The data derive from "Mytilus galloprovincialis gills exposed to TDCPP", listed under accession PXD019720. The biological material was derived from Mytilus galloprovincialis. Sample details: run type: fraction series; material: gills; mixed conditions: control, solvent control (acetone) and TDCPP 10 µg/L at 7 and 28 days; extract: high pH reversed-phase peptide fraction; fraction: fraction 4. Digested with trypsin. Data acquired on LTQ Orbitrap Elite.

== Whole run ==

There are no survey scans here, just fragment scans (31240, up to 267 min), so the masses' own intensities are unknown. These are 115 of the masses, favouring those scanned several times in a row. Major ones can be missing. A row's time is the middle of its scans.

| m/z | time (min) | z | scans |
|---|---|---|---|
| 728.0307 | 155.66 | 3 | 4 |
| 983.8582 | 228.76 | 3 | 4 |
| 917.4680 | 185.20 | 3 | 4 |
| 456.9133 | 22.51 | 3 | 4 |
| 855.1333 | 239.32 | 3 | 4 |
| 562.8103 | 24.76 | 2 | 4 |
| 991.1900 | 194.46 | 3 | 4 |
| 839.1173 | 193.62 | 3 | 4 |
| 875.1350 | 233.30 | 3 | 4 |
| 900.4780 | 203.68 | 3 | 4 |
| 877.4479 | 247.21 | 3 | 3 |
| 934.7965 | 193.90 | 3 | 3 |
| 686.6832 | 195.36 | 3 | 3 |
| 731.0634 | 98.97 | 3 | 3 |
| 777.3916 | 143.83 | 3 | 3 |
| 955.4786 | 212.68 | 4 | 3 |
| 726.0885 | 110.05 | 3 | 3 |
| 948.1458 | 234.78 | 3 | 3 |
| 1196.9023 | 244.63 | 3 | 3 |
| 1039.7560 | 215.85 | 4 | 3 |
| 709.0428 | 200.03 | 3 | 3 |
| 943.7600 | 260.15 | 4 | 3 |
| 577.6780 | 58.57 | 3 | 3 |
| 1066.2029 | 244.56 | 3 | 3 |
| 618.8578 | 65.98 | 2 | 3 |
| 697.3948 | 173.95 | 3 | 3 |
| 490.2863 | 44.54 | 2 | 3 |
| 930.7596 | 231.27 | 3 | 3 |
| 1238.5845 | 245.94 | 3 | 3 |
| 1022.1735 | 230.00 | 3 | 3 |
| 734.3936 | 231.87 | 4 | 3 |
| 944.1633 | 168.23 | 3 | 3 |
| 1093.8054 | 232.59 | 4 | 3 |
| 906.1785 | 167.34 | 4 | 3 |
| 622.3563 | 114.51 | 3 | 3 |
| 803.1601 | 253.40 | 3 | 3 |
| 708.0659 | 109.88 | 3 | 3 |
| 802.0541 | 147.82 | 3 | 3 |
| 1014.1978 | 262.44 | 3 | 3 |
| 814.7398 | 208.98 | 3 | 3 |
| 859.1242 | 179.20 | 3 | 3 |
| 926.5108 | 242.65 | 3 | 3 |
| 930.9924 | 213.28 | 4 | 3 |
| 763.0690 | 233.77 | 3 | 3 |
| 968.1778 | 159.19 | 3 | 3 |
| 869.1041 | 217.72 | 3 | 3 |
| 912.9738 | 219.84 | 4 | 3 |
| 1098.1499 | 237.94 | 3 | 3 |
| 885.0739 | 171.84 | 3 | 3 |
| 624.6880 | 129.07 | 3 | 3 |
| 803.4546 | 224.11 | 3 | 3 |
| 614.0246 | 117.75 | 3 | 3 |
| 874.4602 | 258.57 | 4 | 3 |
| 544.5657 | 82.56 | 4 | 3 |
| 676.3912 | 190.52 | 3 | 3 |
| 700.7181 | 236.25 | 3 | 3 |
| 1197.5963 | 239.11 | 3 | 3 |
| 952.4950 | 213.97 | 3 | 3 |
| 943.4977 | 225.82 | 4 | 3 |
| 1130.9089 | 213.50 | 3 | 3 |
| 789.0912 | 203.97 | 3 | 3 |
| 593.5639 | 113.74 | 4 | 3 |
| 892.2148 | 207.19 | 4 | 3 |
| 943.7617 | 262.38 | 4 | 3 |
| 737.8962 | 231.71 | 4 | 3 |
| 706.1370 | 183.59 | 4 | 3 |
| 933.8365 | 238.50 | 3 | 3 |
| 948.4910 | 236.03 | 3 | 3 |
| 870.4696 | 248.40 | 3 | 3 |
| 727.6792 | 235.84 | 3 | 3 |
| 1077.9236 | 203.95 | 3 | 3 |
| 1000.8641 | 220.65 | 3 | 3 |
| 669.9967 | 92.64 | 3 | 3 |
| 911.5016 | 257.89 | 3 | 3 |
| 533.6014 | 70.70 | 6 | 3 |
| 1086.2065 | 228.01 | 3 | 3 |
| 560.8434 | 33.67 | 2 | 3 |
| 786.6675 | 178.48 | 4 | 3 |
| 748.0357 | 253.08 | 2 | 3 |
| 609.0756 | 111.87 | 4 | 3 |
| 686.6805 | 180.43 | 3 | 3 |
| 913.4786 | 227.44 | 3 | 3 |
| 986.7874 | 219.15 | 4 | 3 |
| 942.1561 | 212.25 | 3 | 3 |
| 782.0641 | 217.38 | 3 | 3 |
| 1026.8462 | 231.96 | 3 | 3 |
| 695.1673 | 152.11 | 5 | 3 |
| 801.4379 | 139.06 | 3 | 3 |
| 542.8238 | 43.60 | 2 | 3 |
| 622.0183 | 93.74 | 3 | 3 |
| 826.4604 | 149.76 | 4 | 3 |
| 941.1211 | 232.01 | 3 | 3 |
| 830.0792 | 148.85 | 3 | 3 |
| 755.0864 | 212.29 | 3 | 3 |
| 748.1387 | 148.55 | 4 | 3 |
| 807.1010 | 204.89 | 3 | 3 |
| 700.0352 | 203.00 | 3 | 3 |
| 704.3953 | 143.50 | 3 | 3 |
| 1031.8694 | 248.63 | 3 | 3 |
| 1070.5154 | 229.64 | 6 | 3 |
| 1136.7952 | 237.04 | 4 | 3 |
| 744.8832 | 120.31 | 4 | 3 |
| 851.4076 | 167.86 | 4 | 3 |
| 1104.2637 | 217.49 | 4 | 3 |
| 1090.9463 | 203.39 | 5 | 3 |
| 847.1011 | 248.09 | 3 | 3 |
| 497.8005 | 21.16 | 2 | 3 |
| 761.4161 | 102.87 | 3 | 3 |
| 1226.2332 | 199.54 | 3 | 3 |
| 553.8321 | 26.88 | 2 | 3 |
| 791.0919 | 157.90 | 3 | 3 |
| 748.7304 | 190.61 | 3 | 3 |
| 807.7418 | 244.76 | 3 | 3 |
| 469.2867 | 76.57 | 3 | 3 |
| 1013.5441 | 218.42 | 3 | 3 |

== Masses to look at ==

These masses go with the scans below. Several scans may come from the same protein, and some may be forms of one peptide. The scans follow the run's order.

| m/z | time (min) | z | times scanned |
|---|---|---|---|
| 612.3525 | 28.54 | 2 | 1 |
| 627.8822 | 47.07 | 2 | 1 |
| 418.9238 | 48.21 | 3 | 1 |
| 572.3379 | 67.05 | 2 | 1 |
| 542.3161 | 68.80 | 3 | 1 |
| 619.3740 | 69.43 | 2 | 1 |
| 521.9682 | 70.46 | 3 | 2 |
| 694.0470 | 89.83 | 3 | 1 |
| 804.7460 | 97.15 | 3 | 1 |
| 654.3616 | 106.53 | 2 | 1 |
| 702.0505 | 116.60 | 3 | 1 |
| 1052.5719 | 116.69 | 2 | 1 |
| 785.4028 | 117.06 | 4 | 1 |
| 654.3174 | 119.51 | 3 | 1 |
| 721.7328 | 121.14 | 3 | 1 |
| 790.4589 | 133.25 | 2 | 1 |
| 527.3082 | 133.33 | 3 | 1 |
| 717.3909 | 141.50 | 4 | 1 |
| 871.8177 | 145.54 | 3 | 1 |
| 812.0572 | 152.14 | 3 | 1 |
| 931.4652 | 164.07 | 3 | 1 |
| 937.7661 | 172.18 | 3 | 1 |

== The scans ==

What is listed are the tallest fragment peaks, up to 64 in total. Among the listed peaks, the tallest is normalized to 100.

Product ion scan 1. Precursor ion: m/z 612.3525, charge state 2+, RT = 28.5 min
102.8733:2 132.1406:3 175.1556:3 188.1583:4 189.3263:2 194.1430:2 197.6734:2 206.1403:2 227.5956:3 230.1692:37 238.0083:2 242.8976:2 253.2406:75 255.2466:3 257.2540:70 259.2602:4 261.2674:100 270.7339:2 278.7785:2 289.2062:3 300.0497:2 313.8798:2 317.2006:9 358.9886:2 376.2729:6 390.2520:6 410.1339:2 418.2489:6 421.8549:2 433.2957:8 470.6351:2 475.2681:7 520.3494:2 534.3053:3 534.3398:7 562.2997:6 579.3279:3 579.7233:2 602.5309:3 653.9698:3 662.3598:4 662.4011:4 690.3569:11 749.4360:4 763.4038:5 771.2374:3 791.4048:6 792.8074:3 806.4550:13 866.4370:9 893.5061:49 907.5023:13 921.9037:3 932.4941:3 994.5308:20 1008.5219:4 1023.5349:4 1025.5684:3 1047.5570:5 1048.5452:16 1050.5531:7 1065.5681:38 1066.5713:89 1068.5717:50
Peak annotations:
y1: 376.2729
y2: 433.2957
y3: 534.3398
y4: 662.4011
y5: 749.4360
y6: 806.4550
y7: 907.5023
b1: 317.2006
b2: 418.2489
b3: 475.2681
b4: 562.2997
b5: 690.3569
b6: 791.4048
a1: 289.2062
a2: 390.2520
a4: 534.3053
a5: 662.3598
cleaved tag: 230.1692
Ranked matches: {"[TMT6plex]-STGSQTGK[TMT6plex]": "90%"}

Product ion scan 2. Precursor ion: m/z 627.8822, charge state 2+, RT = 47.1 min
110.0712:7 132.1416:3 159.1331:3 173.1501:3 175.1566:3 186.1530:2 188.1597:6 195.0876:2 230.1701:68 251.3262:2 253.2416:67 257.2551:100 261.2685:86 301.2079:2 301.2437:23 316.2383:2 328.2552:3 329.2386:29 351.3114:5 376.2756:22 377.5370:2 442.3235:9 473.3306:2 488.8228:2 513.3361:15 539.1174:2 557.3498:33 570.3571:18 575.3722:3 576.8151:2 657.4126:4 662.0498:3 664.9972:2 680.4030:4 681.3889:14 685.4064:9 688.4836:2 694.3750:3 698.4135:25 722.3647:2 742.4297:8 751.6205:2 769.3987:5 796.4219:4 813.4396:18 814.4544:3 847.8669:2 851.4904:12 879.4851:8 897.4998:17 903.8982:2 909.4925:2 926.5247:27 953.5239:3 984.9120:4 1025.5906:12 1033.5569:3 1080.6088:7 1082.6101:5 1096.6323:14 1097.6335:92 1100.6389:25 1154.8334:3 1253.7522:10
Peak annotations:
y1: 376.2756
y2: 513.3361
y3: 570.3571
y4: 698.4135
y5: 813.4396
y6: 926.5247
b1: 329.2386
b2: 442.3235
b3: 557.3498
b4: 685.4064
b5: 742.4297
b6: 879.4851
y4-H2O: 680.4030
y4-NH3: 681.3889
y5-NH3: 796.4219
y6-NH3: 909.4925
a1: 301.2437
a4: 657.4126
a6: 851.4904
immonium H: 110.0712
cleaved tag: 230.1701
Ranked matches: {"[TMT6plex]-VIDQGHK[TMT6plex]": "99%"}

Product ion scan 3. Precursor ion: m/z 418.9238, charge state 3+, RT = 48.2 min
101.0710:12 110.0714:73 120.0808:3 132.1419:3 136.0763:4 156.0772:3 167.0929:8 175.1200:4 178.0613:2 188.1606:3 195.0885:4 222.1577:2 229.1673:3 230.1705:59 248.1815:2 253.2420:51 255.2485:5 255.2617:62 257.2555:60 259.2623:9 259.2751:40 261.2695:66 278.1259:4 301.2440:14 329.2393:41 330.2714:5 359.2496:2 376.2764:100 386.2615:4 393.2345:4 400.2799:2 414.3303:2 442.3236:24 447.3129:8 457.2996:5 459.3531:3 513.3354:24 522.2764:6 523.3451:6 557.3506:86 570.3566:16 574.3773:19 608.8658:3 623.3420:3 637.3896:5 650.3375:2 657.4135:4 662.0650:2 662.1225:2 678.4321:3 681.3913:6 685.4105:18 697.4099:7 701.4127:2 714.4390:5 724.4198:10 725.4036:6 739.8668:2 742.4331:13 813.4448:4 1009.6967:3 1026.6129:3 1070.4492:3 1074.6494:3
The same neutral mass as scan 2, at another charge. Shared peaks include scan 2's b2, b3, b4, b5, y1, y2, y3 and y5.
Peak annotations:
y1: 376.2764
y2: 513.3354
y3: 570.3566
y5: 813.4448
b1: 329.2393
b2: 442.3236
b3: 557.3506
b4: 685.4105
b5: 742.4331
y1-NH3: 359.2496
y4-NH3: 681.3913
b5-H2O: 724.4198
b5-NH3: 725.4036
a1: 301.2440
a2: 414.3303
a4: 657.4135
a5: 714.4390
int(GH-CO): 167.0929
int(GH): 195.0885
immonium Q: 101.0710
immonium H: 110.0714
cleaved tag: 230.1705
Ranked matches: {"[TMT6plex]-VIDQGHK[TMT6plex]": "99%"}

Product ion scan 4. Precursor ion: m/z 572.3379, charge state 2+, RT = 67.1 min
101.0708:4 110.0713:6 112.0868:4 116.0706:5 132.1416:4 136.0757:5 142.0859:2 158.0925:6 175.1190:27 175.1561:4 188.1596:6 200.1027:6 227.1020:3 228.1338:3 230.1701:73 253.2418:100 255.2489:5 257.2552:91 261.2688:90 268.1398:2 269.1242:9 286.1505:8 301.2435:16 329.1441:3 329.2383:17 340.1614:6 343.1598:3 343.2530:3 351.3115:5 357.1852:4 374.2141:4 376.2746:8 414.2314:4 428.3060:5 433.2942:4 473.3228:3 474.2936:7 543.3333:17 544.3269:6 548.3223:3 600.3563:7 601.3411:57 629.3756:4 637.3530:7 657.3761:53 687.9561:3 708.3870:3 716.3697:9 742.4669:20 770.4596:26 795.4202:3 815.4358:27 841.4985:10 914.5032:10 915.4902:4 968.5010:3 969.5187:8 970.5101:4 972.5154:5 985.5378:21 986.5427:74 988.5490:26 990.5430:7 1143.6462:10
Peak annotations:
y1: 175.1190
y3: 374.2141
y6: 601.3411
y7: 716.3697
y8: 815.4358
b1: 329.2383
b2: 428.3060
b3: 543.3333
b4: 600.3563
b5: 657.3761
b6: 770.4596
b7: 841.4985
y1-NH3: 158.0925
y2-NH3: 286.1505
y3-NH3: 357.1852
a1: 301.2435
a6: 742.4669
int(GGI): 228.1338
int(VDGG): 329.1441
int(DGGI): 343.1598
immonium Q: 101.0708
immonium R-NH3: 112.0868
cleaved tag: 230.1701
Ranked matches: {"[TMT6plex]-VVDGGIAQR": "99%"}

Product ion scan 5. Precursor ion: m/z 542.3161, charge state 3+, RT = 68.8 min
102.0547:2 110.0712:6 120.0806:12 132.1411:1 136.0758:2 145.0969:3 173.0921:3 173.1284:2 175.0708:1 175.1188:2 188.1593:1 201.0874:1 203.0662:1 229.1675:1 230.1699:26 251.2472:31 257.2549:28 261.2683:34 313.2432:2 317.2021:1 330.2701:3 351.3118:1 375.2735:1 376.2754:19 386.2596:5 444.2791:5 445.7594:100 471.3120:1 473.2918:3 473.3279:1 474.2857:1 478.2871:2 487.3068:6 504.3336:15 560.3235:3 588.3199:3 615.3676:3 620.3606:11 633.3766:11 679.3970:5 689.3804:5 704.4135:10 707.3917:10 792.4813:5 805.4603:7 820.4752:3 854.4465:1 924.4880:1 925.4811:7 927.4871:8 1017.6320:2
Peak annotations:
y1: 376.2754
y2: 504.3336
y3: 633.3766
y4: 704.4135
y5: 805.4603
b3: 620.3606
b4: 707.3917
b5: 820.4752
y2-NH3: 487.3068
y3-H2O: 615.3676
b4-H2O: 689.3804
a4: 679.3970
a5: 792.4813
int(K[TMT6plex]DS): 560.3235
immonium E: 102.0547
immonium F: 120.0806
cleaved tag: 230.1699
Ranked matches: {"FK[TMT6plex]DSLTAEQK[TMT6plex]": "99%"}

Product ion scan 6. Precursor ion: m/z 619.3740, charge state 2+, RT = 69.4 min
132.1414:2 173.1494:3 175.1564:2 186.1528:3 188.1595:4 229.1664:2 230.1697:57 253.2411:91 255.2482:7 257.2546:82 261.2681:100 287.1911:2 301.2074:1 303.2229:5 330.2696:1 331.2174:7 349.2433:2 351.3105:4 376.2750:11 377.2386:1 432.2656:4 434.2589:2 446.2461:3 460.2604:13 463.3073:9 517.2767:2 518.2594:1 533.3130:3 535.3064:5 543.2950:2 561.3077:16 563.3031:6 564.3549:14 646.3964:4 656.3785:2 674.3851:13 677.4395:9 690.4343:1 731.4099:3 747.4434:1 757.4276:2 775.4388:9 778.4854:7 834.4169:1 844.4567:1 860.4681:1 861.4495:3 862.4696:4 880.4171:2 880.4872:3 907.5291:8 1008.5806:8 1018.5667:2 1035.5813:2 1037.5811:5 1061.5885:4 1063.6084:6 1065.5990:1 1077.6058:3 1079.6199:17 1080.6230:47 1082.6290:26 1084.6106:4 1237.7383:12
Peak annotations:
y1: 376.2750
y2: 463.3073
y3: 564.3549
y4: 677.4395
y5: 778.4854
y6: 907.5291
b1: 331.2174
b2: 460.2604
b3: 561.3077
b4: 674.3851
b5: 775.4388
b6: 862.4696
b3-H2O: 543.2950
b4-H2O: 656.3785
b5-H2O: 757.4276
b6-H2O: 844.4567
a1: 303.2229
a2: 432.2656
a3: 533.3130
a4: 646.3964
a5: 747.4434
precursor: 1237.7383
cleaved tag: 230.1697
Ranked matches: {"[TMT6plex]-TETLTSK[TMT6plex]": "99%"}

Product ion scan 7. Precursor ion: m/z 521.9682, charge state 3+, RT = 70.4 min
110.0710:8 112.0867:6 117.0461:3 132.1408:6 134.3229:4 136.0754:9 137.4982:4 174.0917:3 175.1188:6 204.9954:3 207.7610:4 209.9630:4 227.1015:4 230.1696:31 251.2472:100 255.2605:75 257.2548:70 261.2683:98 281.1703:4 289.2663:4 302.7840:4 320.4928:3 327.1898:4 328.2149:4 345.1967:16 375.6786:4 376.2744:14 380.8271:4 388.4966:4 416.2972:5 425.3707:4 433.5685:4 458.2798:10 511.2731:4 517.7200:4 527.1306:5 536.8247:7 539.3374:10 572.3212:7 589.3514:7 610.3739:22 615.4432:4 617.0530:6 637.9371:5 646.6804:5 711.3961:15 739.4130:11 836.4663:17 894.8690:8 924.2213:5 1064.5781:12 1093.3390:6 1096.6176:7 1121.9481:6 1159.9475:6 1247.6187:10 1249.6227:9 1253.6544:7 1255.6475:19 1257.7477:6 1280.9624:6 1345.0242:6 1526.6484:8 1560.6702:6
Peak annotations:
y1: 376.2744
y2: 539.3374
y3: 610.3739
y4: 739.4130
y5: 836.4663
b1: 345.1967
b2: 458.2798
b3: 572.3212
b4-NH3: 711.3961
immonium R-NH3: 112.0867
immonium Y: 136.0754
cleaved tag: 230.1696
Ranked matches: {"[TMT6plex]-DLNRPEAYK[TMT6plex]": "99%"}

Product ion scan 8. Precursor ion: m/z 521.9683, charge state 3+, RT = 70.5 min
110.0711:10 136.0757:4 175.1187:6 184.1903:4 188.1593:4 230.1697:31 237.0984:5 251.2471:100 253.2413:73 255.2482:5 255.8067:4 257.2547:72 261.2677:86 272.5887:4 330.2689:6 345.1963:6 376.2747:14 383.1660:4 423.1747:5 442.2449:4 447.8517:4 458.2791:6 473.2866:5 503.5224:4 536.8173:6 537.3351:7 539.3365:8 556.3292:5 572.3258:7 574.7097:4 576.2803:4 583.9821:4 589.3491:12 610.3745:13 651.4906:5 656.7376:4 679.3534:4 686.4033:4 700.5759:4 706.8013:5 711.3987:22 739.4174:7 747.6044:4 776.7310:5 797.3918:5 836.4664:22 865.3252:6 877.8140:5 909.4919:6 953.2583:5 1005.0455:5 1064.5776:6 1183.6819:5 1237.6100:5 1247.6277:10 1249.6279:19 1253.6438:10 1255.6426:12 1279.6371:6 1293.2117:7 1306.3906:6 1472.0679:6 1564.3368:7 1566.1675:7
Same precursor as scan 7 and at about the same time. The peaks in common include scan 7's b1, b2, b3, y1, y2, y3, y4 and y5.
Peak annotations:
y1: 376.2747
y2: 539.3365
y3: 610.3745
y4: 739.4174
y5: 836.4664
b1: 345.1963
b2: 458.2791
b3: 572.3258
b4-NH3: 711.3987
immonium Y: 136.0757
cleaved tag: 230.1697
Ranked matches: {"[TMT6plex]-DLNRPEAYK[TMT6plex]": "90%"}

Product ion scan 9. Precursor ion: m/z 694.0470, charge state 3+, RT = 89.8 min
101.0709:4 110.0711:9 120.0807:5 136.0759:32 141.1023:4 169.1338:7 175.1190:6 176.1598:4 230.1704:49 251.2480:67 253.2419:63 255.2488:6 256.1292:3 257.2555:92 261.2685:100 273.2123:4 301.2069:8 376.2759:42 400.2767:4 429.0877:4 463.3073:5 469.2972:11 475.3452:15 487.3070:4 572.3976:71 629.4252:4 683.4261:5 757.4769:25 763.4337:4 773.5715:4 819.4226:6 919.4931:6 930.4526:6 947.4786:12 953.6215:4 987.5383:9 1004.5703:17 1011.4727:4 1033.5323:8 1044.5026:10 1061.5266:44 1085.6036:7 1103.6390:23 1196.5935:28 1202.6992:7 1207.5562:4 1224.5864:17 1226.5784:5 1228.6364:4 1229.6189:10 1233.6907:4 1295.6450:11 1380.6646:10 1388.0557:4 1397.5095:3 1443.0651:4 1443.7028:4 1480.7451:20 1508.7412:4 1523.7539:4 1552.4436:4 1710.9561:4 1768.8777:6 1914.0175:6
Peak annotations:
y1: 376.2759
y2: 475.3452
y3: 572.3976
y5: 757.4769
b6: 947.4786
b7: 1061.5266
b8: 1224.5864
b10: 1380.6646
b11: 1508.7412
y4-NH3: 683.4261
b6-NH3: 930.4526
b7-NH3: 1044.5026
b8-NH3: 1207.5562
a6: 919.4931
a7: 1033.5323
a8: 1196.5935
a11: 1480.7451
immonium Q: 101.0709
immonium Y: 136.0759
cleaved tag: 230.1704
Ranked matches: {"[TMT6plex]-MRETAENYVGQPVK[TMT6plex]": "99%"}

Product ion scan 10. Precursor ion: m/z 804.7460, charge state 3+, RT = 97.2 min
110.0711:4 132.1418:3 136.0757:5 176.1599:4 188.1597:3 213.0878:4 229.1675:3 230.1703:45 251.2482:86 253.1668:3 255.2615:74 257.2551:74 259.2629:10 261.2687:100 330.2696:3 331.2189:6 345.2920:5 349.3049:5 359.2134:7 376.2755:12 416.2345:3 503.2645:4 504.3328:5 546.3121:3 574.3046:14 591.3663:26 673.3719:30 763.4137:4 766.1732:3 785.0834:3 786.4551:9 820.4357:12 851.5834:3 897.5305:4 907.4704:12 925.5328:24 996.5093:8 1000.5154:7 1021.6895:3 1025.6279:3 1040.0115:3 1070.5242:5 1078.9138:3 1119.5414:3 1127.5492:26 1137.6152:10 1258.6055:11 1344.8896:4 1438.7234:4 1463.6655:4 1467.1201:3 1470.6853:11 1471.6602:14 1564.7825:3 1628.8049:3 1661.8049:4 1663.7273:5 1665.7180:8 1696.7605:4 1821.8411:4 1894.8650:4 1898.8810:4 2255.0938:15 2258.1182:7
Peak annotations:
y1: 376.2755
y2: 504.3328
y3: 591.3663
y5: 763.4137
y6: 820.4357
y7: 907.4704
y8: 1070.5242
y9: 1127.5492
y10: 1258.6055
y12: 1470.6853
b1: 359.2134
b2: 416.2345
b3: 503.2645
b4: 574.3046
b5: 673.3719
b6: 786.4551
b16: 1821.8411
b7-NH3: 925.5328
b9-NH3: 1137.6152
a1: 331.2189
a4: 546.3121
immonium Y: 136.0757
cleaved tag: 230.1703
Ranked matches: {"[TMT6plex]-EGSAVLRPDMGYSGGDSQK[TMT6plex]": "99%"}

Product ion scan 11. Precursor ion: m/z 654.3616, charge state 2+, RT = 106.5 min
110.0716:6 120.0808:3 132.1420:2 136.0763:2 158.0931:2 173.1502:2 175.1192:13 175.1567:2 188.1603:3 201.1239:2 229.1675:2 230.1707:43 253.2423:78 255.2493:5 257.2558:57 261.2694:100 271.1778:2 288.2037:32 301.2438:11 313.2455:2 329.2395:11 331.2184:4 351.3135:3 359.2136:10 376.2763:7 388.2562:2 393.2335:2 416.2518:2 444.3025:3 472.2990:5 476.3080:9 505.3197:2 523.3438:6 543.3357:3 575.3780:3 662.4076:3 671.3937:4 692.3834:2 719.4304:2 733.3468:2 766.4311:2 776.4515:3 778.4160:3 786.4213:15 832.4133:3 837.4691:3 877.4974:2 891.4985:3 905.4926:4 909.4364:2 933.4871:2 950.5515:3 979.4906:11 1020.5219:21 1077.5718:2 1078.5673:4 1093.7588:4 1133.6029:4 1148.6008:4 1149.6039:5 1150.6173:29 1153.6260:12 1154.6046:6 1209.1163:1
Peak annotations:
y1: 175.1192
y2: 288.2037
y7: 733.3468
y8: 832.4133
y9: 979.4906
b1: 329.2395
b2: 476.3080
b3: 575.3780
b4: 662.4076
b5: 719.4304
b6: 776.4515
b7: 905.4926
b8: 1020.5219
b9: 1133.6029
y1-NH3: 158.0931
y2-NH3: 271.1778
a1: 301.2438
a7: 877.4974
immonium F: 120.0808
cleaved tag: 230.1707
Ranked matches: {"[TMT6plex]-VFVSGGEDLR": "99%"}

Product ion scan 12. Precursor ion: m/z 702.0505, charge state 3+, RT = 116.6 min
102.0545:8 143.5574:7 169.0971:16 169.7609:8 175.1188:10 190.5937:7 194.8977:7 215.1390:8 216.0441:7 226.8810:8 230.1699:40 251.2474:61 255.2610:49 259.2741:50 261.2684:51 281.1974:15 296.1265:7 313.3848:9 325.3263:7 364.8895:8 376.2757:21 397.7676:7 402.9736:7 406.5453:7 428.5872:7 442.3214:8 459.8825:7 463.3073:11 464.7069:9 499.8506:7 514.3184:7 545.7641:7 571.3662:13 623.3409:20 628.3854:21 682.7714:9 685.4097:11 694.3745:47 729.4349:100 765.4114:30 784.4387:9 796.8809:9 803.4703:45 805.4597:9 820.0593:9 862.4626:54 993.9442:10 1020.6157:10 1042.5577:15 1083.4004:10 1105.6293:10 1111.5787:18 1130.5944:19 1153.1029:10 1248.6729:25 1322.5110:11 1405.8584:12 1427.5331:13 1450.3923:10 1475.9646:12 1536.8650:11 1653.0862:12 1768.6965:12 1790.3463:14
Peak annotations:
y1: 376.2757
y2: 463.3073
y3: 623.3409
y4: 694.3745
y5: 765.4114
y6: 862.4626
b2: 442.3214
b3: 571.3662
b4: 628.3854
b5: 729.4349
b8: 1042.5577
b9-H2O: 1111.5787
immonium E: 102.0545
cleaved tag: 230.1699
Ranked matches: {"[TMT6plex]-VIEGTPSESLPAAC[Carbamidomethyl]SK[TMT6plex]": "99%"}

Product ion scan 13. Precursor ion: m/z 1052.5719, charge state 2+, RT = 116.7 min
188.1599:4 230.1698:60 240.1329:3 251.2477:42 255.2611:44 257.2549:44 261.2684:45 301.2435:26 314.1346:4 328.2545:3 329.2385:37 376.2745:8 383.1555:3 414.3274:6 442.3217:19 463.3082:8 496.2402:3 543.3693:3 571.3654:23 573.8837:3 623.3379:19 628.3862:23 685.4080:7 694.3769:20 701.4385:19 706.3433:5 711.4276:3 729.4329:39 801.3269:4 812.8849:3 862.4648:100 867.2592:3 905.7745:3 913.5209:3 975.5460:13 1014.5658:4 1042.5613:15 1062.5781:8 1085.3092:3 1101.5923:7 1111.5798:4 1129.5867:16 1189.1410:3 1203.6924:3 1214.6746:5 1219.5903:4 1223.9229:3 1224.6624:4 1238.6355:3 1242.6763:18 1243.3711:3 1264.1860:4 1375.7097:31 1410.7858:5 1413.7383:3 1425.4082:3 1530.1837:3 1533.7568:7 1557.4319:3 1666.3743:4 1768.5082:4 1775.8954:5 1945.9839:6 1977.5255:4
The same neutral mass as scan 12, in a different charge state and at about the same time. Shared peaks include that scan's b4, b5, b8, y1, y2, y3, y4 and y6.
Peak annotations:
y1: 376.2745
y2: 463.3082
y3: 623.3379
y4: 694.3769
y6: 862.4648
y7: 975.5460
y8: 1062.5781
y11: 1375.7097
y15: 1775.8954
b1: 329.2385
b2: 442.3217
b3: 571.3654
b4: 628.3862
b5: 729.4329
b7: 913.5209
b8: 1042.5613
b9: 1129.5867
b10: 1242.6763
b5-H2O: 711.4276
b9-H2O: 1111.5798
b10-H2O: 1224.6624
a1: 301.2435
a2: 414.3274
a3: 543.3693
a5: 701.4385
a8: 1014.5658
a9: 1101.5923
a10: 1214.6746
int(PAA): 240.1329
int(PSE): 314.1346
cleaved tag: 230.1698
Ranked matches: {"[TMT6plex]-VIEGTPSESLPAAC[Carbamidomethyl]SK[TMT6plex]": "99%"}

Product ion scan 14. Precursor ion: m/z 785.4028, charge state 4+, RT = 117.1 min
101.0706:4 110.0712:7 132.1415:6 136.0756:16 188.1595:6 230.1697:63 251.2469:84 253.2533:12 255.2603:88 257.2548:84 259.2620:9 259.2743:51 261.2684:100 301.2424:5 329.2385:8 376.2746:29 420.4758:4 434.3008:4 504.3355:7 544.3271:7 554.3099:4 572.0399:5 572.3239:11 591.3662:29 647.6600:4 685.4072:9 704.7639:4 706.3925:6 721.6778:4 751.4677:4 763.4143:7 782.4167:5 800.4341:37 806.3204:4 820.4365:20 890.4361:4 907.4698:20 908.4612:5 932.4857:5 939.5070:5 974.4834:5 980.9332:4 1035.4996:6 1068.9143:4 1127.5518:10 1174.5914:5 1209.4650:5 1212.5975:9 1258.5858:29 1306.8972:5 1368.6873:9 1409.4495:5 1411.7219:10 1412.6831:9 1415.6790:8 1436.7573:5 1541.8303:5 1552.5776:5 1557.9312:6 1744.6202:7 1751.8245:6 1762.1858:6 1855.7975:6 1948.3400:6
Relative to scan 10, the neutral mass is about 726.37 Da heavier. Shared peaks include that scan's y1, y2, y3, y5, y6, y7, y9 and y10.
Peak annotations:
y1: 376.2746
y2: 504.3355
y3: 591.3662
y4: 706.3925
y5: 763.4143
y6: 820.4365
y7: 907.4698
y9: 1127.5518
y10: 1258.5858
b1: 329.2385
b3: 572.3239
b4: 685.4072
b5: 800.4341
y7-NH3: 890.4361
b3-H2O: 554.3099
b5-H2O: 782.4167
b6-NH3: 939.5070
b9-NH3: 1212.5975
b15-NH3 2+: 932.4857
a1: 301.2424
a3: 544.3271
immonium Q: 101.0706
immonium Y: 136.0756
cleaved tag: 230.1697
Ranked matches: {"[TMT6plex]-VNELDREGSAVLRPDMGYSGGDSQK[TMT6plex]": "99%"}

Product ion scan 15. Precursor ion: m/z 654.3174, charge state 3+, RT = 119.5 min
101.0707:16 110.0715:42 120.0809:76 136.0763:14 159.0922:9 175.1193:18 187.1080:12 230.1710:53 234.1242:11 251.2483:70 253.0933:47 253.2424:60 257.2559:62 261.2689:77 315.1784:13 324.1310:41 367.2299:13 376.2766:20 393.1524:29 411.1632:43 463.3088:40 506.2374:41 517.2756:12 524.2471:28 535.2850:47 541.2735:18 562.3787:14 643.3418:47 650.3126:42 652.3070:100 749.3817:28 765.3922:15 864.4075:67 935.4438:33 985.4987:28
Peak annotations:
y1: 175.1193
y5: 535.2850
y6: 650.3126
y7: 749.3817
y8: 864.4075
y9: 935.4438
b2: 253.0933
b3: 324.1310
b4: 411.1632
b5: 524.2471
b6: 652.3070
b7: 765.3922
y3-H2O: 315.1784
y5-H2O: 517.2756
b4-H2O: 393.1524
b5-H2O: 506.2374
immonium Q: 101.0707
immonium H: 110.0715
immonium F: 120.0809
Ranked matches: {"DHASIQINFADVDTTTGR": "99%"}

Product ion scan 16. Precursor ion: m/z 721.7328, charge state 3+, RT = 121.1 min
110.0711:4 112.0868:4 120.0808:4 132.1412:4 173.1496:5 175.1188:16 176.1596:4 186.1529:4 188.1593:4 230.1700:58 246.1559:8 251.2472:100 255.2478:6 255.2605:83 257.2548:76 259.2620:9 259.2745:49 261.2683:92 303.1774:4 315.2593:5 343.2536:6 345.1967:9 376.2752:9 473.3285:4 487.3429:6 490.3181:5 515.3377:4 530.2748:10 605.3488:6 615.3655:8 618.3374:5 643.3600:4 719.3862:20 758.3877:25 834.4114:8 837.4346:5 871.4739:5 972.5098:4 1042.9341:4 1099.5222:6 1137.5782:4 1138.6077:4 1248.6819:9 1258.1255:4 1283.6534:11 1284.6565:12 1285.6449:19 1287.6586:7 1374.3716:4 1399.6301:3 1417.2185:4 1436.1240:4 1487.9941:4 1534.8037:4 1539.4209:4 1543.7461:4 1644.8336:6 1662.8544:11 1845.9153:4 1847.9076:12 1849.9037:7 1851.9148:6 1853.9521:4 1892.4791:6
Peak annotations:
y1: 175.1188
y2: 303.1774
y5: 618.3374
y6: 719.3862
y7: 834.4114
b1: 345.1967
b3: 530.2748
b4: 643.3600
b5: 758.3877
b6: 871.4739
b7: 972.5098
a4: 615.3655
immonium R-NH3: 112.0868
cleaved tag: 230.1700
Ranked matches: {"[TMT6plex]-DQGIDITK[TMT6plex]DTMALQR": "90%"}

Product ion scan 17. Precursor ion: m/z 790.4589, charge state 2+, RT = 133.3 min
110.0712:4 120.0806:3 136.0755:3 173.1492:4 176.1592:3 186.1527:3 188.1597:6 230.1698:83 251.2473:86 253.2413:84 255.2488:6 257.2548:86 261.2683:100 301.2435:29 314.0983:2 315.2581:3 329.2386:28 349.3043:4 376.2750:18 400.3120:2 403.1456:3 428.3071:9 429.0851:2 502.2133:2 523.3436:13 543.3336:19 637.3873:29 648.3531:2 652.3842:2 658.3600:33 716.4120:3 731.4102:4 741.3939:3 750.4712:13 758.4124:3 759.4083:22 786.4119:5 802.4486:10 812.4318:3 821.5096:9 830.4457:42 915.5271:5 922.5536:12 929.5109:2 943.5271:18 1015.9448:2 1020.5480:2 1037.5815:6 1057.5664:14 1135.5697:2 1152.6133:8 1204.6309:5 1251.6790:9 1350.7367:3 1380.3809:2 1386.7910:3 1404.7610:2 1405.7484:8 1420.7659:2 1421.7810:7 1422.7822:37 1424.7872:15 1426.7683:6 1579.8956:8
Peak annotations:
y1: 376.2750
y2: 523.3436
y3: 637.3873
y4: 750.4712
y5: 821.5096
y6: 922.5536
y7: 1037.5815
y8: 1152.6133
y9: 1251.6790
b1: 329.2386
b2: 428.3071
b3: 543.3336
b4: 658.3600
b5: 759.4083
b6: 830.4457
b7: 943.5271
b8: 1057.5664
b9: 1204.6309
y7-NH3: 1020.5480
b5-H2O: 741.3939
b6-H2O: 812.4318
a1: 301.2435
a2: 400.3120
a5: 731.4102
a6: 802.4486
int(DDTA): 403.1456
immonium F: 120.0806
cleaved tag: 230.1698
Ranked matches: {"[TMT6plex]-VVDDTAINFK[TMT6plex]": "99%"}

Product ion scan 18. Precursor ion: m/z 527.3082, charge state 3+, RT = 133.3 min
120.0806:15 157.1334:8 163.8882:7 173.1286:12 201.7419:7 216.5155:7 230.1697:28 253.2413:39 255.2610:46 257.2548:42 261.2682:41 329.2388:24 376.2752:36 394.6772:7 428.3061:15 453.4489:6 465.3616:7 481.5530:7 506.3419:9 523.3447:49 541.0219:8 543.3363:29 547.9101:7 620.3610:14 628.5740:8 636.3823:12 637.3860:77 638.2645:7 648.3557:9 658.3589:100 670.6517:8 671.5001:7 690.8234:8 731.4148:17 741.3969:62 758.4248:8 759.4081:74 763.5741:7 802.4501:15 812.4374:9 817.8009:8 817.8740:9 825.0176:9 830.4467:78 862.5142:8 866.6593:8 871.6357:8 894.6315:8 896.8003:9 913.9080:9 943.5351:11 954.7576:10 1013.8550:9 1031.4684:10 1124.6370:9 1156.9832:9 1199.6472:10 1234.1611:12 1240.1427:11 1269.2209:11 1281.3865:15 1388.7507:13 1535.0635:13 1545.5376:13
The same neutral mass as scan 17, in a different charge state and at about the same time. Recurring here: that scan's b3, b4, b5, b6, b7, y1, y2 and y3.
Peak annotations:
y1: 376.2752
y2: 523.3447
y3: 637.3860
b1: 329.2388
b2: 428.3061
b3: 543.3363
b4: 658.3589
b5: 759.4081
b6: 830.4467
b7: 943.5351
y3-NH3: 620.3610
b5-H2O: 741.3969
b6-H2O: 812.4374
a5: 731.4148
a6: 802.4501
immonium F: 120.0806
cleaved tag: 230.1697
Ranked matches: {"[TMT6plex]-VVDDTAINFK[TMT6plex]": "99%"}

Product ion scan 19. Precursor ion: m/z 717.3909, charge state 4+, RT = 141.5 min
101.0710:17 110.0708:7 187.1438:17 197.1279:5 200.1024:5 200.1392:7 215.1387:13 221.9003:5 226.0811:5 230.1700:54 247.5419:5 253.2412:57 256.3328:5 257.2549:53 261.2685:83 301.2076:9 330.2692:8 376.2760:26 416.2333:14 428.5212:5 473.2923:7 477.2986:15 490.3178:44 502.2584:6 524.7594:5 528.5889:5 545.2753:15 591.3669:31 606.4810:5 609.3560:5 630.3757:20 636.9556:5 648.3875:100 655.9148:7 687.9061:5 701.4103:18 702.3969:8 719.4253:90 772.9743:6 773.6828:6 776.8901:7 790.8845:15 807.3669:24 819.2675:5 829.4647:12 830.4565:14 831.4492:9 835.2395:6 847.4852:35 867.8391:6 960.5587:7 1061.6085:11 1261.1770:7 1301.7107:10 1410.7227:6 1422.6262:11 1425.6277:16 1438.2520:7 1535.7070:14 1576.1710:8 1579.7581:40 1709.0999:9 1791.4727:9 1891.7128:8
Peak annotations:
y1: 376.2760
y2: 490.3178
y3: 591.3669
y4: 648.3875
y5: 719.4253
y6: 847.4852
y7: 960.5587
y8: 1061.6085
y11 2+: 701.4103
b1: 301.2076
b2: 416.2333
b3: 545.2753
b5: 807.3669
b10: 1579.7581
y2-NH3: 473.2923
y4-H2O: 630.3757
y5-NH3: 702.3969
y6-H2O: 829.4647
y6-NH3: 830.4565
int(IT-CO): 187.1438
int(IT-H2O): 197.1279
int(QA): 200.1024
int(IT): 215.1387
immonium Q: 101.0710
cleaved tag: 230.1700
Ranked matches: {"[TMT6plex]-ADEFDK[TMT6plex]DGENIITLQAGTNK[TMT6plex]": "99%"}

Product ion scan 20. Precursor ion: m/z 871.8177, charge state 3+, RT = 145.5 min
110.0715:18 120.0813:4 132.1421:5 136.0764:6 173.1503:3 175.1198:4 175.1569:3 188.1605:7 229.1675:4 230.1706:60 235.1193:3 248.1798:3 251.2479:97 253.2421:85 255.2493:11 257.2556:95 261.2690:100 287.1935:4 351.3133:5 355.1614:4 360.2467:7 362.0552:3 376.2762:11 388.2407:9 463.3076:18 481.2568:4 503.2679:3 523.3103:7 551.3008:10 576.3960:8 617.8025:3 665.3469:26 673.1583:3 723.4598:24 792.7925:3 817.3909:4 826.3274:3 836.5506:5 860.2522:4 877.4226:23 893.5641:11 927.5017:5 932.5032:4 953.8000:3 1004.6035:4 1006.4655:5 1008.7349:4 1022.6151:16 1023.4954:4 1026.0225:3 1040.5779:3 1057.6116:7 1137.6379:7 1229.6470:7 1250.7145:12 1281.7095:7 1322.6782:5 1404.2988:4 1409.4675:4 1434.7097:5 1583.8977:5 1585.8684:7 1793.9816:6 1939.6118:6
Peak annotations:
y1: 376.2762
y2: 463.3076
y3: 576.3960
y4: 723.4598
y5: 836.5506
y6: 893.5641
y7: 1022.6151
y8: 1137.6379
y9: 1250.7145
b1: 287.1935
b2: 388.2407
b3: 551.3008
b4: 665.3469
b6: 877.4226
b7: 1006.4655
y7-H2O: 1004.6035
a2: 360.2467
a3: 523.3103
int(PDEK[TMT6plex]LD): 927.5017
immonium F: 120.0813
immonium Y: 136.0764
cleaved tag: 230.1706
Ranked matches: {"[TMT6plex]-GTYNPDEK[TMT6plex]LDEGIFISK[TMT6plex]": "99%"}

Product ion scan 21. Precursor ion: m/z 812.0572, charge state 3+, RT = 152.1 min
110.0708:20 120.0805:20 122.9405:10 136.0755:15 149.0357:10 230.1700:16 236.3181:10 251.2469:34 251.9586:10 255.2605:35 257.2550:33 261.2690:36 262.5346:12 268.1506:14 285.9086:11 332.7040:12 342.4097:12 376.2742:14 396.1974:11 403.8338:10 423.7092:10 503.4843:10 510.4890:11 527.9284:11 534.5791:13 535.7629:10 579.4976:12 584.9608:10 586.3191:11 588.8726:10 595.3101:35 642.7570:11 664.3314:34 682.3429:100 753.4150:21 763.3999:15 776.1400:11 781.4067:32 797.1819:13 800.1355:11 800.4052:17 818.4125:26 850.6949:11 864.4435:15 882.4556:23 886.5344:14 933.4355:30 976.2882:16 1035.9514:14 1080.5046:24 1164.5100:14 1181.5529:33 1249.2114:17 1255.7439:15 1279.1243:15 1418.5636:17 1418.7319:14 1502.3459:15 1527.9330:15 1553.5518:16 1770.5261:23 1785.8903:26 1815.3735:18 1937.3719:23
Peak annotations:
y6: 818.4125
y7: 933.4355
y8: 1080.5046
y9: 1181.5529
b3: 595.3101
b4: 682.3429
b5: 781.4067
b6: 882.4556
y3-NH3: 396.1974
y6-H2O: 800.4052
b4-H2O: 664.3314
b5-H2O: 763.3999
b6-H2O: 864.4435
a5: 753.4150
immonium H: 110.0708
immonium F: 120.0805
immonium Y: 136.0755
cleaved tag: 230.1700
Ranked matches: {"[TMT6plex]-SMFSVTQNETFDELYHTR": "90%"}

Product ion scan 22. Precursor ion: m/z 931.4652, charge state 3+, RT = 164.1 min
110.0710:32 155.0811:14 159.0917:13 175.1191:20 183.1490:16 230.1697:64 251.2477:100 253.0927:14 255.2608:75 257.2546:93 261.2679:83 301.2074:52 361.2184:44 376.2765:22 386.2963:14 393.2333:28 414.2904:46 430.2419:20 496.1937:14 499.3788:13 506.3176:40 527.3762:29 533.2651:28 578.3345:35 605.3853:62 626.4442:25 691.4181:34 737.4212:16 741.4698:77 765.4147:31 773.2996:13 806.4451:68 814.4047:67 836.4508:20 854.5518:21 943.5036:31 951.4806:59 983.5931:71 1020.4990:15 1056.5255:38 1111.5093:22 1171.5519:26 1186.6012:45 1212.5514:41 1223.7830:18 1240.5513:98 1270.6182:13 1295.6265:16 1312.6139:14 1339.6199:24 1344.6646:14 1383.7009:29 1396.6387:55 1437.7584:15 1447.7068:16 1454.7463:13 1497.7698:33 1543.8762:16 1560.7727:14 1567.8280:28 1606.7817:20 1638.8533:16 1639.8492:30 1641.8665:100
Peak annotations:
y1: 376.2765
y3: 578.3345
y4: 691.4181
y5: 806.4451
y6: 943.5036
y8: 1186.6012
b1: 393.2333
b2: 506.3176
b3: 605.3853
b4: 765.4147
b5: 836.4508
b6: 951.4806
b7: 1111.5093
b8: 1240.5513
b9: 1339.6199
b10: 1396.6387
b12: 1606.7817
a4: 737.4212
a8: 1212.5514
int(GWHD): 496.1937
immonium H: 110.0710
immonium W: 159.0917
cleaved tag: 230.1697
Ranked matches: {"[TMT6plex]-YLVC[Carbamidomethyl]ADC[Carbamidomethyl]EVGPIGWHDISDK[TMT6plex]": "99%"}

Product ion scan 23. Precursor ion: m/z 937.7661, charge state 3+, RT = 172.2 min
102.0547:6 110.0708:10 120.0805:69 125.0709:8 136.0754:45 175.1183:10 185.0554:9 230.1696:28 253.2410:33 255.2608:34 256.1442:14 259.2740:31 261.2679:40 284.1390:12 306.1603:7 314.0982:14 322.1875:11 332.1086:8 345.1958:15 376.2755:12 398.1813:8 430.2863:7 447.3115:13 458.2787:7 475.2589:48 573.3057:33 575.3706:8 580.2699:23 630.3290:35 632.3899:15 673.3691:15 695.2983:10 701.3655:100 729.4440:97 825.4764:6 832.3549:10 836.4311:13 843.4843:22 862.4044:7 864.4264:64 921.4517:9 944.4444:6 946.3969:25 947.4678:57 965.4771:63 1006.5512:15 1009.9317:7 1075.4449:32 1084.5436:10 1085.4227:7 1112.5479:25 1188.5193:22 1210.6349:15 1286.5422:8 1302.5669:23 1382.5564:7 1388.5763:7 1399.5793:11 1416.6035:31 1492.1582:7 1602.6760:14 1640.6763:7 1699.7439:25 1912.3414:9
Peak annotations:
y1: 175.1183
y2: 322.1875
y4: 580.2699
y5: 695.2983
y6: 832.3549
y7: 946.3969
y8: 1075.4449
y9: 1188.5193
y10: 1302.5669
y11: 1416.6035
y12: 1602.6760
y13: 1699.7439
b1: 345.1958
b2: 458.2787
b3: 573.3057
b4: 630.3290
b5: 701.3655
b6: 864.4264
b7: 965.4771
b8: 1112.5479
y11-NH3: 1399.5793
b7-H2O: 947.4678
a2: 430.2863
a5: 673.3691
a6: 836.4311
a8: 1084.5436
int(PW-CO): 256.1442
int(PW): 284.1390
int(PWN): 398.1813
immonium E: 102.0547
immonium H: 110.0708
immonium F: 120.0805
immonium Y: 136.0754
cleaved tag: 230.1696
Ranked matches: {"[TMT6plex]-DIDGAYTFPWNNLENHDEEFR": "99%"}

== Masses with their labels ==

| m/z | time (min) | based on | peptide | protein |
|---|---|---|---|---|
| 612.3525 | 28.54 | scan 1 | [TMT6plex]-STGSQTGK[TMT6plex] | Chromo domain-containing protein (A0A8B6CJE0) |
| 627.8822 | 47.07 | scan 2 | [TMT6plex]-VIDQGHK[TMT6plex] | RRM domain-containing protein (A0A8B6C968) |
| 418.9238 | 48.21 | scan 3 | [TMT6plex]-VIDQGHK[TMT6plex] | RRM domain-containing protein (A0A8B6C968) |
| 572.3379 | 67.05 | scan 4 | [TMT6plex]-VVDGGIAQR | Protein scribble (A0A8B6F0T3) |
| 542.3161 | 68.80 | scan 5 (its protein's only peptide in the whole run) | FK[TMT6plex]DSLTAEQK[TMT6plex] | HMG box domain-containing protein (A0A8B6ENN9) (rests on one peptide) |
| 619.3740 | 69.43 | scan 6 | [TMT6plex]-TETLTSK[TMT6plex] | Chromo domain-containing protein (A0A8B6CJE0) |
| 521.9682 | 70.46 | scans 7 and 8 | [TMT6plex]-DLNRPEAYK[TMT6plex] | Intraflagellar transport protein 172 (A0A8B6GRL5) |
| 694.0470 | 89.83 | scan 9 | [TMT6plex]-MRETAENYVGQPVK[TMT6plex] | Molecular chaperone DnaK (A0A8B6FW92) |
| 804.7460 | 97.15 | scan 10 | [TMT6plex]-EGSAVLRPDMGYSGGDSQK[TMT6plex] | Transgelin (A0A8B6E9J1) |
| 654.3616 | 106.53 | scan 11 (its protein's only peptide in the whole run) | [TMT6plex]-VFVSGGEDLR | Serine-threonine kinase receptor-associated protein (A0A8B6CJ13) (rests on one peptide) |
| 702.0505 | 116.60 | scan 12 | [TMT6plex]-VIEGTPSESLPAAC[Carbamidomethyl]SK[TMT6plex] | Transgelin (A0A8B6E9J1) |
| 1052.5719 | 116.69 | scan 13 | [TMT6plex]-VIEGTPSESLPAAC[Carbamidomethyl]SK[TMT6plex] | Transgelin (A0A8B6E9J1) |
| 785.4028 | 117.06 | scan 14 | [TMT6plex]-VNELDREGSAVLRPDMGYSGGDSQK[TMT6plex] | Transgelin (A0A8B6E9J1) |
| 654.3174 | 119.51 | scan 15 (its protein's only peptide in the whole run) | DHASIQINFADVDTTTGR | 40S ribosomal protein S21 (A0A8B6CK63) (rests on one peptide) |
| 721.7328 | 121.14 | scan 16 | [TMT6plex]-DQGIDITK[TMT6plex]DTMALQR | Molecular chaperone DnaK (A0A8B6FW92) |
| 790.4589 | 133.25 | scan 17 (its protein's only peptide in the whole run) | [TMT6plex]-VVDDTAINFK[TMT6plex] | Carboxypeptidase (A0A8B6E6L9) (rests on one peptide) |
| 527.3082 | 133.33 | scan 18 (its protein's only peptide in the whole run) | [TMT6plex]-VVDDTAINFK[TMT6plex] | Carboxypeptidase (A0A8B6E6L9) (rests on one peptide) |
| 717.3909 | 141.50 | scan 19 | [TMT6plex]-ADEFDK[TMT6plex]DGENIITLQAGTNK[TMT6plex] | Transgelin (A0A8B6E9J1) |
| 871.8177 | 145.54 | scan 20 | [TMT6plex]-GTYNPDEK[TMT6plex]LDEGIFISK[TMT6plex] | Protein scribble (A0A8B6F0T3) |
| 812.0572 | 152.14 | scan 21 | [TMT6plex]-SMFSVTQNETFDELYHTR | Sulfotransferase domain-containing protein (A0A8B6GB56) |
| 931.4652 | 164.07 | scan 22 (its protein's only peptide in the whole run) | [TMT6plex]-YLVC[Carbamidomethyl]ADC[Carbamidomethyl]EVGPIGWHDISDK[TMT6plex] | Guanine nucleotide exchange factor MSS4 (A0A8B6DZV8) (rests on one peptide) |
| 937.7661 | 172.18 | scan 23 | [TMT6plex]-DIDGAYTFPWNNLENHDEEFR | Sulfotransferase domain-containing protein (A0A8B6GB56) |

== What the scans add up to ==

- Scans 1 and 6: 2 peptides of Chromo domain-containing protein (MGAL_10B082718, A0A8B6CJE0). These scans cover residues 114-120 and 229-236 of its 236 residues.
- Scans 4 and 20: 2 peptides of Protein scribble (MGAL_10B085492, A0A8B6F0T3). These scans cover residues 671-679 and 1055-1071 of its 1525 residues.
- Scans 9 and 16: 2 peptides of Molecular chaperone DnaK (MGAL_10B029984, A0A8B6FW92). These scans cover residues 172-185 and 291-305 of its 695 residues.
- Scans 10, 12, 13, 14 and 19: 4 peptides of Transgelin (MGAL_10B011673, A0A8B6E9J1). These scans cover residues 66-81, 244-263 and 543-567 of its 614 residues.
- Scans 21 and 23: 2 peptides of Sulfotransferase domain-containing protein (MGAL_10B039378, A0A8B6GB56). These scans cover residues 18-38 and 266-283 of its 308 residues.